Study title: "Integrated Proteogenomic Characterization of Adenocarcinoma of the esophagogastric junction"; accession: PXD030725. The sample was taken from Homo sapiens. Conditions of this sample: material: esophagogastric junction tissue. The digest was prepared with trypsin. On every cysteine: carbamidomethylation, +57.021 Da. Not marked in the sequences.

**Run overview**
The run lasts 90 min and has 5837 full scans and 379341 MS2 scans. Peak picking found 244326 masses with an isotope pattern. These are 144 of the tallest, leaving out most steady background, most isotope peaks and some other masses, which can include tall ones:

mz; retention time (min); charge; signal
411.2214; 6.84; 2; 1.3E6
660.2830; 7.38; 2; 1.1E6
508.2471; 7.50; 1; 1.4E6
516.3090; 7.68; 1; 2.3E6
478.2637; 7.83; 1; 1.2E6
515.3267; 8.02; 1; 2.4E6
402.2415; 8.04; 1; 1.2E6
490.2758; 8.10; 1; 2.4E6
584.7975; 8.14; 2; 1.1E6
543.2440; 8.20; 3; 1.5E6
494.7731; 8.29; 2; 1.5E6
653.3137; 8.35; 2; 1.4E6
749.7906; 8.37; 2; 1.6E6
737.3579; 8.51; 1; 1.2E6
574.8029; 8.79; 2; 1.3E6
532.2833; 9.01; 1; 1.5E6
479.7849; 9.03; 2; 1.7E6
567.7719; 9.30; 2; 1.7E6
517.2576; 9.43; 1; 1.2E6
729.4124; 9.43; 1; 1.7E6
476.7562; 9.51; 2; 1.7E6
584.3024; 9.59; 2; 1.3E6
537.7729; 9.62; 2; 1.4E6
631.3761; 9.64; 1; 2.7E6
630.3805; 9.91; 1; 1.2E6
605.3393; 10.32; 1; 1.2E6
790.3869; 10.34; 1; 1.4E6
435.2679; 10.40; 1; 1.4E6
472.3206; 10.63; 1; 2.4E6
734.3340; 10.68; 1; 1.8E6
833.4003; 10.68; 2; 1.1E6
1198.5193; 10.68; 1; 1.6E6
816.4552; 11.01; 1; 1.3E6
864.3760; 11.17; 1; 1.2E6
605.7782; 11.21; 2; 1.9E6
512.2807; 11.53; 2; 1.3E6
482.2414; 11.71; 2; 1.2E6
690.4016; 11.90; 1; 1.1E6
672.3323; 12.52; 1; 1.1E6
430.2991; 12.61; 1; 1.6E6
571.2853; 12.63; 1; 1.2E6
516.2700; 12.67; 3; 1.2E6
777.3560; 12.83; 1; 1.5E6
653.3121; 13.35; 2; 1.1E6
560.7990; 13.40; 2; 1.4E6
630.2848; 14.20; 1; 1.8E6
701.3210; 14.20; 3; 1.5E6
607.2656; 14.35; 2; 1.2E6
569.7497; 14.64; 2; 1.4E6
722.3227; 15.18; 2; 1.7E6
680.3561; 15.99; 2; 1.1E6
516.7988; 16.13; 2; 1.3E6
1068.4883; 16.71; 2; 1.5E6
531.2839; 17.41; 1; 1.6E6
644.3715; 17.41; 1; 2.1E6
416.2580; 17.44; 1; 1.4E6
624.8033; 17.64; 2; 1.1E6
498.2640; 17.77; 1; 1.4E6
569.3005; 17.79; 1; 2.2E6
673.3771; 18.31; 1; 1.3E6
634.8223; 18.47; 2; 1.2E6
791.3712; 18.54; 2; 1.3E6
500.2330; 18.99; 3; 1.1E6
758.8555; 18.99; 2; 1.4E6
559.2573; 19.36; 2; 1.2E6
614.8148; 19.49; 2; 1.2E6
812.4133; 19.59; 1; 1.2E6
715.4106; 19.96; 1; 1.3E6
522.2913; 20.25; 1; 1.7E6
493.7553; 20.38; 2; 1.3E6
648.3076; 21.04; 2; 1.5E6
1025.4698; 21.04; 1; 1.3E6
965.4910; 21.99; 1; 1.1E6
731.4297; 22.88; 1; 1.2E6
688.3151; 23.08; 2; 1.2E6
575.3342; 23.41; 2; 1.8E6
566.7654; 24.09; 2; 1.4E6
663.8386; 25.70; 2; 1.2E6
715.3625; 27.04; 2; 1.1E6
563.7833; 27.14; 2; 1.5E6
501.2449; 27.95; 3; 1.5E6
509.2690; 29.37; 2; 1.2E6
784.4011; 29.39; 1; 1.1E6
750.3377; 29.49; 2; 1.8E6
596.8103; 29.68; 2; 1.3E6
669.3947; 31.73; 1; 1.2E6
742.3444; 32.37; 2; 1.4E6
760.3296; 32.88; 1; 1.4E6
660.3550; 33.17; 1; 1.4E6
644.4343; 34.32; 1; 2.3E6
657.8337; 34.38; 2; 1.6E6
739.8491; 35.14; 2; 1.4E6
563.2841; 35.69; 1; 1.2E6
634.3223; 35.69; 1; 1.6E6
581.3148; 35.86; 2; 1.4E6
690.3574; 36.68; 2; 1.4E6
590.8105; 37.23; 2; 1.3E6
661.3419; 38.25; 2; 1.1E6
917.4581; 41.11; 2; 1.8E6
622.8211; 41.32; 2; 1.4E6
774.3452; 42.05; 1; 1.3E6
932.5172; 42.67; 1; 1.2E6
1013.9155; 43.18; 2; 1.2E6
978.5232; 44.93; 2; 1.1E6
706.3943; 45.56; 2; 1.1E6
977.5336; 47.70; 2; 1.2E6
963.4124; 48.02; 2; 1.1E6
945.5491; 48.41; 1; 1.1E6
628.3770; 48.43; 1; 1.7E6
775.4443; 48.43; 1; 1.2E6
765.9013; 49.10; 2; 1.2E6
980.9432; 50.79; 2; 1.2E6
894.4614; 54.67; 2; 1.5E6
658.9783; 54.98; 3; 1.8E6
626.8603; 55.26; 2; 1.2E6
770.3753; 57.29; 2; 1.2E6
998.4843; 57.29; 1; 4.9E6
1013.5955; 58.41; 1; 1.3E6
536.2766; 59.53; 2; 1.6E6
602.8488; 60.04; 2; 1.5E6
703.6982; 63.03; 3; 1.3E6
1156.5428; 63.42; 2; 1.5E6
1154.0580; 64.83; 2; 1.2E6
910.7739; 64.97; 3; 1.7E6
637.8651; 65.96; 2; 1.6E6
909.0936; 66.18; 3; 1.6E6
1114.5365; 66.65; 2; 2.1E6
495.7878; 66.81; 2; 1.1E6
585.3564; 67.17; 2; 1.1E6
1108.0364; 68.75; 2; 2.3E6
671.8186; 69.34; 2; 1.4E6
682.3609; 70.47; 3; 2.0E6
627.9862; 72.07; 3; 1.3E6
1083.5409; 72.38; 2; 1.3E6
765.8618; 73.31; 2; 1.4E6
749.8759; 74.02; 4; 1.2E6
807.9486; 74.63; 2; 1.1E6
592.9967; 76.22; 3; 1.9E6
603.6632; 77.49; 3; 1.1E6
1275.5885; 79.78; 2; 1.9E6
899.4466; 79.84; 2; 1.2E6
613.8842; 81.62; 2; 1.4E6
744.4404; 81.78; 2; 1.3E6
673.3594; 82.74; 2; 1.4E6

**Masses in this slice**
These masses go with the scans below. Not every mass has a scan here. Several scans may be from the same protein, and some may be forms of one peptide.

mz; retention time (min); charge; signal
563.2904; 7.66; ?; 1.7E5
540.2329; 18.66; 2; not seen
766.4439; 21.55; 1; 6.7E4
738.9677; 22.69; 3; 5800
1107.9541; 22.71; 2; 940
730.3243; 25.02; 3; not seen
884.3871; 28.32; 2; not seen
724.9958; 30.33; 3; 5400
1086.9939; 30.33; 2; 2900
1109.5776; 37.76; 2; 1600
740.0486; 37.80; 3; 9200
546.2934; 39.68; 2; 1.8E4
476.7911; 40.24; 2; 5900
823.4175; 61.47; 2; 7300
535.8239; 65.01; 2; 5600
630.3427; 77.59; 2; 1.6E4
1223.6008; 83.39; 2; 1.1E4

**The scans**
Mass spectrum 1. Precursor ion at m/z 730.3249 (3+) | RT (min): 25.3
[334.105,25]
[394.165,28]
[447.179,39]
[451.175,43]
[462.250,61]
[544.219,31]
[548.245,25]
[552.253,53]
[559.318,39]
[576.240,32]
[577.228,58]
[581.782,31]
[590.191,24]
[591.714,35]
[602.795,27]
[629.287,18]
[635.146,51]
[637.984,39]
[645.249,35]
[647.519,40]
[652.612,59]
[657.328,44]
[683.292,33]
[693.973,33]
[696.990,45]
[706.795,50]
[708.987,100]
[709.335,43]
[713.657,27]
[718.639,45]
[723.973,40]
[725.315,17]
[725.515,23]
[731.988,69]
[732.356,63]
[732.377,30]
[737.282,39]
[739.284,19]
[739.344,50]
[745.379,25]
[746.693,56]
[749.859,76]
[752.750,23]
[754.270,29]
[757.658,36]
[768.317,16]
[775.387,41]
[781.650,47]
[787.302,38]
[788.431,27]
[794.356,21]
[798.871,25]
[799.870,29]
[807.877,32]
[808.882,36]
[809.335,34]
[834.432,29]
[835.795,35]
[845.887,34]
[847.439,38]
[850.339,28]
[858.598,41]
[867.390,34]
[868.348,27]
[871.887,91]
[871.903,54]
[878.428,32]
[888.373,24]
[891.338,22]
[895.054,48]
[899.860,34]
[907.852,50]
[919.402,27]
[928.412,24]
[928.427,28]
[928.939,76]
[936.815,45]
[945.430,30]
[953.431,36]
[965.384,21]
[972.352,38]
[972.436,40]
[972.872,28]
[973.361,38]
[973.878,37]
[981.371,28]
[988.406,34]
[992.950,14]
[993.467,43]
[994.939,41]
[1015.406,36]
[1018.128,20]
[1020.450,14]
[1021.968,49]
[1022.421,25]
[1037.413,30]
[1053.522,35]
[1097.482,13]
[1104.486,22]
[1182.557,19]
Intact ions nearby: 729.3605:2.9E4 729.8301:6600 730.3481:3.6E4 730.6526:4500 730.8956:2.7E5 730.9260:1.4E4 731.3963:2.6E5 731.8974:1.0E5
Sequences that fit:
1. M(+15.99)GEIEDGEADHITTDVQGQK (high)
Source protein: Inositol polyphosphate 4-phosphatase type II (INPP4B, O15327)
Explained peaks:
334.105 → b3
447.179 → b4
559.318 → y5
576.240 → b5
591.714 → b11-H2O++
657.328 → y6-NH3
708.987 → p-CH4SO+++
749.859 → y14++
775.387 → y7
798.871 → y15-NH3++
871.887 → y16++
928.427 → y17++
992.950 → y18++

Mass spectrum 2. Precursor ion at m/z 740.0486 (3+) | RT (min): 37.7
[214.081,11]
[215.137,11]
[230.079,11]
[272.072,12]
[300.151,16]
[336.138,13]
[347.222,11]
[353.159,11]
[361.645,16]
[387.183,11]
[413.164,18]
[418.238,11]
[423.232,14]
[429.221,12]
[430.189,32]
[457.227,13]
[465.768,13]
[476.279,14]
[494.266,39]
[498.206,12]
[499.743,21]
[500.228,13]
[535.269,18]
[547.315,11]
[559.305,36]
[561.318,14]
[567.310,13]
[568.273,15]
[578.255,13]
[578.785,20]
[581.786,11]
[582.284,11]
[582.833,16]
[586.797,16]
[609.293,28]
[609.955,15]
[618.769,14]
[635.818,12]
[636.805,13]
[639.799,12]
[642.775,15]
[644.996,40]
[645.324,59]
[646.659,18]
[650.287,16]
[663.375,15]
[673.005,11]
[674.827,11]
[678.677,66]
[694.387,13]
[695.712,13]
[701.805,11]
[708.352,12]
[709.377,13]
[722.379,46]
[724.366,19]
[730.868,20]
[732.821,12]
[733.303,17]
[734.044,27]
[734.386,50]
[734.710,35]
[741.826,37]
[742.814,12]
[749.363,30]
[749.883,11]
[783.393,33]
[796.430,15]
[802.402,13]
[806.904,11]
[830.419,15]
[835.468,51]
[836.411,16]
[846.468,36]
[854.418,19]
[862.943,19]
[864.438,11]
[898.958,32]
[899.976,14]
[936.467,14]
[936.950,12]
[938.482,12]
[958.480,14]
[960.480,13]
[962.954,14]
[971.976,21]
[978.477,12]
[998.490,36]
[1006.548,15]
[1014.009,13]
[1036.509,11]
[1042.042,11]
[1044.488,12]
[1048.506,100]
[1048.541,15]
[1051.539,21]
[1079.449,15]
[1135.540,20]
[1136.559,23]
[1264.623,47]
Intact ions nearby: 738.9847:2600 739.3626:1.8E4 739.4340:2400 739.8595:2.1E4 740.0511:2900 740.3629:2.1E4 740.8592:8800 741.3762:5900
Sequences that fit:
1. IATHADLLLNSASQHSPDSLK (very high)
Source protein: Inositol polyphosphate 4-phosphatase type II (INPP4B, O15327)
Explained peaks:
347.222 → y3
418.238 → b8++
423.232 → b4
465.768 → b9-H2O++
494.266 → b5
499.743 → y9++
535.269 → y10++
559.305 → y5
578.785 → y11++
609.293 → b6
644.996 → y18+++
645.324 → y18+++ 13C
678.677 → y19+++
694.387 → a7
709.377 → b14-H2O++
722.379 → b7
734.044 → p-H2O+++
734.386 → p-NH3+++
783.393 → y7
796.430 → y15-H2O++
830.419 → b16++
835.468 → b8
854.418 → y16-NH3++
862.943 → y16++
936.467 → b18++
958.480 → y18-NH3++
998.490 → y9
1036.509 → b20++

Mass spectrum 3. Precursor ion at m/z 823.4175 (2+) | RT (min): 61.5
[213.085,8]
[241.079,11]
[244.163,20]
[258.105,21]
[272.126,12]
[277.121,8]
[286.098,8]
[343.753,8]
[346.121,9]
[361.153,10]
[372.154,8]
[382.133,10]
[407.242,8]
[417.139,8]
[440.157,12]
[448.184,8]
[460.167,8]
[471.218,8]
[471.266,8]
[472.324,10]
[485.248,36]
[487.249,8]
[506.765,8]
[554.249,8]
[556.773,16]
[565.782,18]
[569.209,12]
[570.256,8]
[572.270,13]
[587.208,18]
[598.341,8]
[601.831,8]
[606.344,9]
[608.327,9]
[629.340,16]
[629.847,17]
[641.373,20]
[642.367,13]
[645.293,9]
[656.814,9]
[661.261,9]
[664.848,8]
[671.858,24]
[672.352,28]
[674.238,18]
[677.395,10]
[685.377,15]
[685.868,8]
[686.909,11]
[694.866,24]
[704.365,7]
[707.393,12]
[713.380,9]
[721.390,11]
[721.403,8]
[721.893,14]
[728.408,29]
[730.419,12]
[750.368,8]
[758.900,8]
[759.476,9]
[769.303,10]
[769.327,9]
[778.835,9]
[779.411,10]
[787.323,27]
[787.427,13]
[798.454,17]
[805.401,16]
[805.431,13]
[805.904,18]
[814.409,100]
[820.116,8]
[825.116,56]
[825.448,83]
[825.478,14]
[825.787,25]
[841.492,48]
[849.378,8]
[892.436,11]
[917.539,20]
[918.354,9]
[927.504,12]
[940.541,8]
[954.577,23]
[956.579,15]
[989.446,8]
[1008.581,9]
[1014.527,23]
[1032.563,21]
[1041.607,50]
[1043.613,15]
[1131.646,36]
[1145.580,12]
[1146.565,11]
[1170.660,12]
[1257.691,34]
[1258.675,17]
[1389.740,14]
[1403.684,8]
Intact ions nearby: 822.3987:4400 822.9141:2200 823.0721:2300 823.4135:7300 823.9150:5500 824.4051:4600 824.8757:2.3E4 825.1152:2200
Sequences that fit:
1. EQMSESILSFHIPK (very high)
Source protein: Inositol polyphosphate 4-phosphatase type II (INPP4B, O15327)
Explained peaks:
241.079 → b2-NH3
244.163 → y2
258.105 → b2
361.153 → a3
485.248 → int LSFH
587.208 → b5-H2O
629.340 → y11++
629.847 → y11++ 13C
641.373 → y5
645.293 → b11++
674.238 → b6-H2O
685.868 → y12-H2O++
694.866 → y12++
728.408 → y6
750.368 → b13++
758.900 → y13++
787.323 → b7-H2O
814.409 → p-H2O++
841.492 → y7
954.577 → y8
1041.607 → y9
1170.660 → y10
1257.691 → y11

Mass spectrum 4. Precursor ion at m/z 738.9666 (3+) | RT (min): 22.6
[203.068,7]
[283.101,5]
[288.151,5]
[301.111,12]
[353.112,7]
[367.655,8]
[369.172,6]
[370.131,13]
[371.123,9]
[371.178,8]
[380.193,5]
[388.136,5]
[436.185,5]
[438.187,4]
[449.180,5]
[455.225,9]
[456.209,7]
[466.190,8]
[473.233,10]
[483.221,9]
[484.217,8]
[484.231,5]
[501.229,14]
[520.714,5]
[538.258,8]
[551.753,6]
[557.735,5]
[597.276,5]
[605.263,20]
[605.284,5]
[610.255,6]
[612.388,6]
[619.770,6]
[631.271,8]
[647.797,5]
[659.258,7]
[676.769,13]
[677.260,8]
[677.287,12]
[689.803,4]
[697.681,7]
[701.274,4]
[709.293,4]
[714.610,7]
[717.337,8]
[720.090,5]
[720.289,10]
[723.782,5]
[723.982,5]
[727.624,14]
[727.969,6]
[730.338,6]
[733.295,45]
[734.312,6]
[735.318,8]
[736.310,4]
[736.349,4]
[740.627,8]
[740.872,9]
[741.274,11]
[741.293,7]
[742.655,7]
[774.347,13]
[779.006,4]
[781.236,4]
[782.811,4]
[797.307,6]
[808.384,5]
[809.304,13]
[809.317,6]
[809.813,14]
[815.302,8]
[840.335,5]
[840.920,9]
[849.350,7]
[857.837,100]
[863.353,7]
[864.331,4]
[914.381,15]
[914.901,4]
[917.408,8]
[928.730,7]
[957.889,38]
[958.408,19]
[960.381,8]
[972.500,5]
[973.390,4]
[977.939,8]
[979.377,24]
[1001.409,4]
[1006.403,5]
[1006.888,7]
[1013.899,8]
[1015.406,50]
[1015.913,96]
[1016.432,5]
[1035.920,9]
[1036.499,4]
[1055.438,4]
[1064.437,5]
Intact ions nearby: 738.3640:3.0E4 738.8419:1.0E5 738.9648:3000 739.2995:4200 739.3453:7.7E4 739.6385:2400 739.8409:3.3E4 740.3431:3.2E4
Sequences that fit:
1. GQDSIPHHSDYDEEEWDR (high)
Source protein: Inositol polyphosphate 4-phosphatase type II (INPP4B, O15327)
Explained peaks:
283.101 → b3-H2O
301.111 → b3
367.655 → y5++
370.131 → b4-H2O
371.123 → b4-NH3
473.233 → a5
483.221 → b5-H2O
501.229 → b5
605.263 → y4
610.255 → b11-H2O++
676.769 → b12++
717.337 → b7-H2O
733.295 → p-NH3+++
734.312 → y5
741.293 → b13++
797.307 → b14-NH3++
809.317 → y12++
857.837 → y13++
863.353 → y6
914.381 → y14++
957.889 → y15++
960.381 → y7-H2O
1006.403 → y16-H2O++
1006.888 → y16-NH3++
1015.406 → y16++
1015.913 → y16++ 13C

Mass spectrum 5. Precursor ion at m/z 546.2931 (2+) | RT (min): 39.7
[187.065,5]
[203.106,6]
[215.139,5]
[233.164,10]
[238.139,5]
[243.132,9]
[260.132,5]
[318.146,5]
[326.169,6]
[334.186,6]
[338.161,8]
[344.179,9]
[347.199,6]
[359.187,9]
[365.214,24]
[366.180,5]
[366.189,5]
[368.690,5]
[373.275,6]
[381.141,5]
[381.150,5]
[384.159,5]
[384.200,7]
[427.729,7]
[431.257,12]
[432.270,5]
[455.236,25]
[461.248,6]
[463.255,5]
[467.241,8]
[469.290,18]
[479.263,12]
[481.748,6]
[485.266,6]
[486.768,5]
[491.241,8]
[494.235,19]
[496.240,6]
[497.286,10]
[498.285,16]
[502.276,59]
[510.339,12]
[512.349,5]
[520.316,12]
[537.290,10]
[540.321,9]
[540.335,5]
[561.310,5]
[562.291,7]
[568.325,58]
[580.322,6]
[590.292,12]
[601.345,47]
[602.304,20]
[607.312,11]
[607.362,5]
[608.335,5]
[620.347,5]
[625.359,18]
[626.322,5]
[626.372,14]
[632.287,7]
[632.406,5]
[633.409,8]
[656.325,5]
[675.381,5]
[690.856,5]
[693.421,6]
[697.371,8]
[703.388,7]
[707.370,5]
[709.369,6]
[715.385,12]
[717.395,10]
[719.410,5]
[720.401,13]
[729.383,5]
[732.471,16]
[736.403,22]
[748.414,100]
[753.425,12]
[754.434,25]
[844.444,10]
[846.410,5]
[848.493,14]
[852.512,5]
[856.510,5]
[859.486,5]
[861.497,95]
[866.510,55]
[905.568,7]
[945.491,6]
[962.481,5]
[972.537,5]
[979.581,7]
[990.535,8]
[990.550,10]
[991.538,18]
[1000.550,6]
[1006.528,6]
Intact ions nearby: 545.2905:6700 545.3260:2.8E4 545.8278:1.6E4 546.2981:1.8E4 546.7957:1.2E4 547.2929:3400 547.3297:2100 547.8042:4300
Sequences that fit:
1. TELFVHAFK (very high)
Source protein: Inositol polyphosphate 4-phosphatase type II (INPP4B, O15327)
Explained peaks:
203.106 → a2
243.132 → y4-NH3++
326.169 → b3-H2O
344.179 → b3
365.214 → y3
384.200 → int FVH
431.257 → y7++
463.255 → a4
486.768 → y8-H2O++
491.241 → b4
497.286 → int LFVH
502.276 → y4
537.290 → p-H2O++
601.345 → y5
709.369 → b6-H2O
748.414 → y6
861.497 → y7
945.491 → b8
972.537 → y8-H2O
990.535 → y8

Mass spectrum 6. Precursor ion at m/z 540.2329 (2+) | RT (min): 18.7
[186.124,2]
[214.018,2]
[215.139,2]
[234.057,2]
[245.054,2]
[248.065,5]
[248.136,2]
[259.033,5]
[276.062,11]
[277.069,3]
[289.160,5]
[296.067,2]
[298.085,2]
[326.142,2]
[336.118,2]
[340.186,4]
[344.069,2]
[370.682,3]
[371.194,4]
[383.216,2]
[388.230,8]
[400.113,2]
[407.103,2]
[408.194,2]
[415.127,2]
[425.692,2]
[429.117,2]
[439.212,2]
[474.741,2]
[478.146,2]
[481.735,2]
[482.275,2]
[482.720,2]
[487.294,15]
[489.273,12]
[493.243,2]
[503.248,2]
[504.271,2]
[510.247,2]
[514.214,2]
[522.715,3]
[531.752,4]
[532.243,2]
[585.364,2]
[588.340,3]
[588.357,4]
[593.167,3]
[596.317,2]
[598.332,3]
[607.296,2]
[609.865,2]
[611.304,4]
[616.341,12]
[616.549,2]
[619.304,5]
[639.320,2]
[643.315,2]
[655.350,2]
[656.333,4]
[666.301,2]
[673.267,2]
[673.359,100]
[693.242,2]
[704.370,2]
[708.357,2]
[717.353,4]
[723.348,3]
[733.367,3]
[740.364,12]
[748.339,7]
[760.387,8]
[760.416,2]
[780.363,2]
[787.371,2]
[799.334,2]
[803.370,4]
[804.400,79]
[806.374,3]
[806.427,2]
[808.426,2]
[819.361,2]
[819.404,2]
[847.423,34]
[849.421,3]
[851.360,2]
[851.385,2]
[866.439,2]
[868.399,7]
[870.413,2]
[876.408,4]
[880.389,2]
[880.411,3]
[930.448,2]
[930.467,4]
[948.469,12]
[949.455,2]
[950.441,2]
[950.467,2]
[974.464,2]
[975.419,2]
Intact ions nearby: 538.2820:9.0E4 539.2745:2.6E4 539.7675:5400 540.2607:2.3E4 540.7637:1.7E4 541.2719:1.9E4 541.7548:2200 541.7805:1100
Sequences that fit:
1. DCMGEVVNR (very high)
Source protein: Inositol polyphosphate 4-phosphatase type II (INPP4B, O15327)
Explained peaks:
248.065 → a2
276.062 → b2
289.160 → y2
388.230 → y3
407.103 → b3
482.720 → y8++
487.294 → y4
593.167 → b5
598.332 → y5-H2O
616.341 → y5
655.350 → y6-H2O
656.333 → y6-NH3
673.359 → y6
787.371 → y7-NH3
804.400 → y7
Further peaks fit a co-eluting peptide: MTSGDVLSNR/2 at m/z 540.26, with y4 489.273, y5 588.340, y7 760.387, y8 847.423, y9 948.469

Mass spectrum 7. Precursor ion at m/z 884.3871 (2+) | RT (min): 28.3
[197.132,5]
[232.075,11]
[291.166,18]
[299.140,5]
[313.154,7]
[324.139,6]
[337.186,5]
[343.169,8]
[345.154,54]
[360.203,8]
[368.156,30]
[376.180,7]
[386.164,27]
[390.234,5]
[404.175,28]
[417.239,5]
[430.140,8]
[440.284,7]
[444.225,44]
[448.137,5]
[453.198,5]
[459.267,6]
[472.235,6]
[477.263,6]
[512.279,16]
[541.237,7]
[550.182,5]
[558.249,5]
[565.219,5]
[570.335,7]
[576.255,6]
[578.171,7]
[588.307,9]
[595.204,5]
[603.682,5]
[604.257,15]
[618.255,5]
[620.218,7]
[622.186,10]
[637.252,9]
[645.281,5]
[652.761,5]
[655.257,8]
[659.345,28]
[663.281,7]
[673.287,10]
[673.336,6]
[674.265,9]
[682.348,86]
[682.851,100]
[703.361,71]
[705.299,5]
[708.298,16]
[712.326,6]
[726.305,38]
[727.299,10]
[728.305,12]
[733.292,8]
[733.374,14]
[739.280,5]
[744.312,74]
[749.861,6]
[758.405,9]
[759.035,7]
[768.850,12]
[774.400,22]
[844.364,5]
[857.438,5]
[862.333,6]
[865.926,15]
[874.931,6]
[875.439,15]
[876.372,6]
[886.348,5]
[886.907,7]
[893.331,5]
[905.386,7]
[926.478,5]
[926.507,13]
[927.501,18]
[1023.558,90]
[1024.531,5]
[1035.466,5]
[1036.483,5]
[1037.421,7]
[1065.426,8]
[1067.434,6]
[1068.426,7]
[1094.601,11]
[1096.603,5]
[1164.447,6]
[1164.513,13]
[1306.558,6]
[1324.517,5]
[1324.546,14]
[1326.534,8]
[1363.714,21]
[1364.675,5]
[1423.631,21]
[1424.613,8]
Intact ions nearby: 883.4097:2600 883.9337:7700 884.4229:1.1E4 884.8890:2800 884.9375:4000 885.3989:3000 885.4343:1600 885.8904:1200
Sequences that fit:
1. CALVCECTAPESVSGK (very high)
Source protein: Inositol polyphosphate 4-phosphatase type II (INPP4B, O15327)
Explained peaks:
232.075 → b2
291.166 → y3
345.154 → b3
390.234 → y4
444.225 → b4
477.263 → y5
588.307 → y6-H2O
604.257 → b5
703.361 → y7
712.326 → y13++
733.292 → b6
768.850 → y14++
774.400 → y8
857.438 → y9-H2O
875.439 → y9
893.331 → b7
1035.466 → y10
1037.421 → a9
1065.426 → b9
1164.513 → y11
1306.558 → y12-H2O
1324.546 → y12
1423.631 → y13

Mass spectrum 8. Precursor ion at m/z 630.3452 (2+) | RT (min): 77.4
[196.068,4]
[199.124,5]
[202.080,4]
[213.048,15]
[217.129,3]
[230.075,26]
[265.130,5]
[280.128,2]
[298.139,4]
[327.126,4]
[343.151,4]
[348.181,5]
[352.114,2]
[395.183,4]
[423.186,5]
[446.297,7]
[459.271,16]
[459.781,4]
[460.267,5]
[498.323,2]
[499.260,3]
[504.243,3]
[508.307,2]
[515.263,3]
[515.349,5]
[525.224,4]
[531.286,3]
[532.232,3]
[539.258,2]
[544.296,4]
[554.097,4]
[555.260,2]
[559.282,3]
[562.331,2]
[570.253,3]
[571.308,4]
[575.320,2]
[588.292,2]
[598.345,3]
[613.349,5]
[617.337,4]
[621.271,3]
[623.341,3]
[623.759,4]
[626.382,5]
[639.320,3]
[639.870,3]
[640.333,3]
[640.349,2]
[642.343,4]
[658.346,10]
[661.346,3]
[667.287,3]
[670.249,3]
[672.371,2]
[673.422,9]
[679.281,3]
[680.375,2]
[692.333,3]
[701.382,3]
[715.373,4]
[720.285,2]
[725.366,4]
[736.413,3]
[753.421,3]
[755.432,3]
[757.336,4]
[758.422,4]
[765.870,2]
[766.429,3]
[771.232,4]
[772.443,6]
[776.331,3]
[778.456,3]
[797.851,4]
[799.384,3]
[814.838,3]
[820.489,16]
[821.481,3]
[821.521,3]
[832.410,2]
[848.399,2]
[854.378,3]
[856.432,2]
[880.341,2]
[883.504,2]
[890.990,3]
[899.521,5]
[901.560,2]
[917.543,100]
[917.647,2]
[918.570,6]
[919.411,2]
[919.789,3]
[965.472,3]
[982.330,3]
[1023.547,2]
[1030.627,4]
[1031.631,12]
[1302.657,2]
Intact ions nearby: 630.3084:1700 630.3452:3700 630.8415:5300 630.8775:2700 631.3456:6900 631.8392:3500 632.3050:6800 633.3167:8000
Sequences that fit:
1. DNLPFLNSVLK (moderate)
Source protein: Inositol polyphosphate 4-phosphatase type II (INPP4B, O15327), if the peptide is right
Explained peaks:
202.080 → a2
213.048 → b2-NH3
230.075 → b2
423.186 → b4-NH3
446.297 → y4
459.271 → y8++
559.282 → int PFLNS
570.253 → b5-NH3
673.422 → y6
820.489 → y7
917.543 → y8
1030.627 → y9

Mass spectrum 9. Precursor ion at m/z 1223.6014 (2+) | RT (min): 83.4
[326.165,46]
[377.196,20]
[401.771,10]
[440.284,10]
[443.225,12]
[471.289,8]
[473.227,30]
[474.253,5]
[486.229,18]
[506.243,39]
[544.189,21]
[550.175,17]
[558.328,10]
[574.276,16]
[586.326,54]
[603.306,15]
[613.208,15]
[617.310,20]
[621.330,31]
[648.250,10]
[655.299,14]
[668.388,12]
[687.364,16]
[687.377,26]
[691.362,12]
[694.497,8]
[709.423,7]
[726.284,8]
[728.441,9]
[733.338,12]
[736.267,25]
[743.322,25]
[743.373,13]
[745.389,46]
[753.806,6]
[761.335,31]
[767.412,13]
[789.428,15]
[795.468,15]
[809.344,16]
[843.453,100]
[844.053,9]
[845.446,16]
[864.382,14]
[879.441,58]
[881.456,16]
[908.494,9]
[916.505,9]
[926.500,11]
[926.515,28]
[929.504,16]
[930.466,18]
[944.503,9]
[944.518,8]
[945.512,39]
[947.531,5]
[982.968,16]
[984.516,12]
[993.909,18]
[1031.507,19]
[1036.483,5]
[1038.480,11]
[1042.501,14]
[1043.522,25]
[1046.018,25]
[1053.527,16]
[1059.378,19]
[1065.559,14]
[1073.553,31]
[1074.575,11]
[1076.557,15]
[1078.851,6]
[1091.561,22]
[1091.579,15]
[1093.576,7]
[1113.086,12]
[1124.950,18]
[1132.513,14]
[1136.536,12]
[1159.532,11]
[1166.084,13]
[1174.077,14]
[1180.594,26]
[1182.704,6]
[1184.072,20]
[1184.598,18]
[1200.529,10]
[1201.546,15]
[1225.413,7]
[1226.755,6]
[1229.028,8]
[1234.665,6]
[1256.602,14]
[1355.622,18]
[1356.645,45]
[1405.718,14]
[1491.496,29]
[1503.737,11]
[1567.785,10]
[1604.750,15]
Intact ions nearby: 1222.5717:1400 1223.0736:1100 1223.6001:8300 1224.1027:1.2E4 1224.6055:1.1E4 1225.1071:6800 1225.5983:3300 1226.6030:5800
Sequences that fit:
1. DPLFLTGVTFPSEYPIYEETK (very high)
Source protein: Inositol polyphosphate 4-phosphatase type II (INPP4B, O15327)
Explained peaks:
326.165 → b3
377.196 → y3
506.243 → y4
558.328 → a5
586.326 → b5
687.377 → b6
733.338 → int PIYEET
843.453 → b8
879.441 → y7
916.505 → a9
926.500 → b9-H2O
944.503 → b9
1042.501 → y8
1073.553 → b10-H2O
1091.579 → b10
1166.084 → y20++
1355.622 → y11
1567.785 → b14

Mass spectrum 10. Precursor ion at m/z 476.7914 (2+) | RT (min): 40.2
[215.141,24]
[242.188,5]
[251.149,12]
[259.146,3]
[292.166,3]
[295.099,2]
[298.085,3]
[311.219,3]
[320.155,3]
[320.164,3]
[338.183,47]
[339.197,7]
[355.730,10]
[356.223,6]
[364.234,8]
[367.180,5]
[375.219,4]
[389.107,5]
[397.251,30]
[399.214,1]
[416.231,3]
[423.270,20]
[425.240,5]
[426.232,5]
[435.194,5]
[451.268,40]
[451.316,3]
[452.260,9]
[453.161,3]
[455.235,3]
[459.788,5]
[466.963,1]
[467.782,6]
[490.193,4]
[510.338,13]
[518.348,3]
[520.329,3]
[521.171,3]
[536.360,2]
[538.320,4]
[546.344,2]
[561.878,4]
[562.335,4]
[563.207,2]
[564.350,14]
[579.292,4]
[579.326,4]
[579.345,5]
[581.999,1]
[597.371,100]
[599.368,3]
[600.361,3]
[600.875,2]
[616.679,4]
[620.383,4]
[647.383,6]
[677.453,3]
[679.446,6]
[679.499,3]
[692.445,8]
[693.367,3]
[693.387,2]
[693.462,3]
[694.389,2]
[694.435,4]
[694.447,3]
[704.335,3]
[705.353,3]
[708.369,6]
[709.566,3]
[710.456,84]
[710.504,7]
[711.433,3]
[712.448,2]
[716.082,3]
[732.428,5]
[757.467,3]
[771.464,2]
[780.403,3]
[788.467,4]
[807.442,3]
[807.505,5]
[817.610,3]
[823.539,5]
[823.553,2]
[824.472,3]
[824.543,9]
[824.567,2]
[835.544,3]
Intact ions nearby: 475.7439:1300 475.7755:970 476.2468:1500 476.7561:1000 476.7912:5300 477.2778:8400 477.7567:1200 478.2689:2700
Sequences that fit:
1. ELISLHIK (very high)
Source protein: Inositol polyphosphate 4-phosphatase type II (INPP4B, O15327)
Explained peaks:
215.141 → a2
242.188 → y2-H2O
251.149 → int LH
338.183 → int SLH
355.730 → y6++
364.234 → int LHI
397.251 → y3
425.240 → b4-H2O
451.268 → int ISLH
467.782 → p-H2O++
510.338 → y4
538.320 → b5-H2O
597.371 → y5
692.445 → y6-H2O
693.387 → b6
710.456 → y6
788.467 → b7-H2O
823.539 → y7

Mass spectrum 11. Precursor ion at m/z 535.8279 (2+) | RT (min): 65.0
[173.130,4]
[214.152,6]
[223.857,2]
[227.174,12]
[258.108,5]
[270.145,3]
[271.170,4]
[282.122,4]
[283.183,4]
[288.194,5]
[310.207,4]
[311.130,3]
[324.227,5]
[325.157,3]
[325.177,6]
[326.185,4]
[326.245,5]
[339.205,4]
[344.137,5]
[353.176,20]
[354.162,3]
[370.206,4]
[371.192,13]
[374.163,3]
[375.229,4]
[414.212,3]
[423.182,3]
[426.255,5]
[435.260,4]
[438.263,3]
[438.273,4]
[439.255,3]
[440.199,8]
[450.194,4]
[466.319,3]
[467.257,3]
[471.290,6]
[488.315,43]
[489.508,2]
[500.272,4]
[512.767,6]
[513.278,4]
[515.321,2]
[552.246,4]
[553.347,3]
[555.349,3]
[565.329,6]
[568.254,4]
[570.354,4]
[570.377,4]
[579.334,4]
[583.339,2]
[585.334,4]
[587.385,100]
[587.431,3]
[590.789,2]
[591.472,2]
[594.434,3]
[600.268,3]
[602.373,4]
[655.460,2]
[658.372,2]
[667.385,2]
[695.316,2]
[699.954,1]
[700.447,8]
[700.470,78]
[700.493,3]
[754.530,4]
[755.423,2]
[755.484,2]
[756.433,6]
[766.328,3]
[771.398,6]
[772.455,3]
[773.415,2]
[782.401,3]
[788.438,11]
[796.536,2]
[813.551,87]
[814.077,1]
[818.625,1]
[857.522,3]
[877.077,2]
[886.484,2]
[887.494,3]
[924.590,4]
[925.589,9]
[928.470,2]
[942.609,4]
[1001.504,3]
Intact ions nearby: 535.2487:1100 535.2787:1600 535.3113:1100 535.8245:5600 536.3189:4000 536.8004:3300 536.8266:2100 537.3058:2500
Sequences that fit:
1. EQLLVLSLR (very high)
Source protein: Inositol polyphosphate 4-phosphatase type II (INPP4B, O15327)
Explained peaks:
227.174 → int LL
258.108 → b2
271.170 → y2-NH3
326.245 → int LLV
353.176 → b3-H2O
354.162 → b3-NH3
371.192 → b3
375.229 → y3
467.257 → b4-NH3
471.290 → y4-NH3
488.315 → y4
555.349 → a5
565.329 → b5-H2O
570.354 → y5-NH3
583.339 → b5
587.385 → y5
700.470 → y6
796.536 → y7-NH3
813.551 → y7
924.590 → y8-NH3

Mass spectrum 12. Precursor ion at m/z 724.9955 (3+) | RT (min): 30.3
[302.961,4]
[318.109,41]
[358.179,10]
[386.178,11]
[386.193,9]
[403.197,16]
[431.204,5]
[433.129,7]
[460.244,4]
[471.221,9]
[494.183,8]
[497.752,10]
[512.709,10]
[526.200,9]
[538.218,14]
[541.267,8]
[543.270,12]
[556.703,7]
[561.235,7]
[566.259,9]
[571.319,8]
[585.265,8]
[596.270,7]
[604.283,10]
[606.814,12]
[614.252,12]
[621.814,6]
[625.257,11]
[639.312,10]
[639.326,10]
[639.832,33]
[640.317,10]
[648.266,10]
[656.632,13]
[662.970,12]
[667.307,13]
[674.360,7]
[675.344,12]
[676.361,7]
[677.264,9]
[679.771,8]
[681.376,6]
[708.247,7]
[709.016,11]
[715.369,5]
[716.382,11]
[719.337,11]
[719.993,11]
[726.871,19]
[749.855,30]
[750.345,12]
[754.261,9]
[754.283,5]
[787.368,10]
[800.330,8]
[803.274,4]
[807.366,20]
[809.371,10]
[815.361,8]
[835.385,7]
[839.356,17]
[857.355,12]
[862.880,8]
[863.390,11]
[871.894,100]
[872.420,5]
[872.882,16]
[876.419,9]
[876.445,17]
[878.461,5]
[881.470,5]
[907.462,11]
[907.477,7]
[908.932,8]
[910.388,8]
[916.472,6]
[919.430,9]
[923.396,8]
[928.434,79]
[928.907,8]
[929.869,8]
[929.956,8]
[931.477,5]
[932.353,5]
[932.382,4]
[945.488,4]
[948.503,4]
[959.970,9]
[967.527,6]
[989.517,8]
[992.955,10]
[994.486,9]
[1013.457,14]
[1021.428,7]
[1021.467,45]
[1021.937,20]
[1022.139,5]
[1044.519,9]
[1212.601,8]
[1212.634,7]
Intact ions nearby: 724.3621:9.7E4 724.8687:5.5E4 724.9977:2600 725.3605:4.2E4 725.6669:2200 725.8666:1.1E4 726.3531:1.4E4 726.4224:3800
Compared with scan 1, the neutral mass is about 15.99 Da lighter. Shared peaks include that scan's y14++, y16++, y17++ and y18++. Shifted by that mass: that scan's b3 to 318.109.
Sequences that fit:
1. MGEIEDGEADHITTDVQGQK (very high)
Source protein: Inositol polyphosphate 4-phosphatase type II (INPP4B, O15327)
Explained peaks:
318.109 → b3
403.197 → a4
431.204 → b4
460.244 → y4
674.360 → y6
749.855 → y14++
807.366 → y15++
857.355 → b16++
862.880 → y16-H2O++
863.390 → y16-NH3++
871.894 → y16++
876.445 → y8
919.430 → y17-H2O++
928.434 → y17++
932.353 → b9
989.517 → y9
992.955 → y18++
1021.467 → y19++

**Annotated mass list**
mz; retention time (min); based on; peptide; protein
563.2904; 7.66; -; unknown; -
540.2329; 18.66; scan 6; DCMGEVVNR; INPP4B
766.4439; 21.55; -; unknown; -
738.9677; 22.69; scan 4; GQDSIPHHSDYDEEEWDR; INPP4B
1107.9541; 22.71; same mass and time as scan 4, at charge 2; GQDSIPHHSDYDEEEWDR; INPP4B
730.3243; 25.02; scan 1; M(+15.99)GEIEDGEADHITTDVQGQK; INPP4B
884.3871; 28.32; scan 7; CALVCECTAPESVSGK; INPP4B
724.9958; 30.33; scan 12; MGEIEDGEADHITTDVQGQK; INPP4B
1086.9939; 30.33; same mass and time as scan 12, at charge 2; MGEIEDGEADHITTDVQGQK; INPP4B
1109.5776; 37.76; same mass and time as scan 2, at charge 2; IATHADLLLNSASQHSPDSLK; INPP4B
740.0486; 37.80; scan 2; IATHADLLLNSASQHSPDSLK; INPP4B
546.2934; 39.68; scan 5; TELFVHAFK; INPP4B
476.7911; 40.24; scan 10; ELISLHIK; INPP4B
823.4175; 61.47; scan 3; EQMSESILSFHIPK; INPP4B
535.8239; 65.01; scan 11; EQLLVLSLR; INPP4B
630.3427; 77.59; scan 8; DNLPFLNSVLK (uncertain); INPP4B, if the peptide is right
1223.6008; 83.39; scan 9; DPLFLTGVTFPSEYPIYEETK; INPP4B

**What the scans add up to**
- Scans 1, 2, 3, 4, 5, 6, 7, 9, 10, 11 and 12: 10 peptides of Inositol polyphosphate 4-phosphatase type II (INPP4B, O15327). These scans cover residues 89-109, 160-168, 186-221, 253-274, 424-444, 454-462, 506-523 and 589-597 of its 924 residues. Scan 8 may belong here too.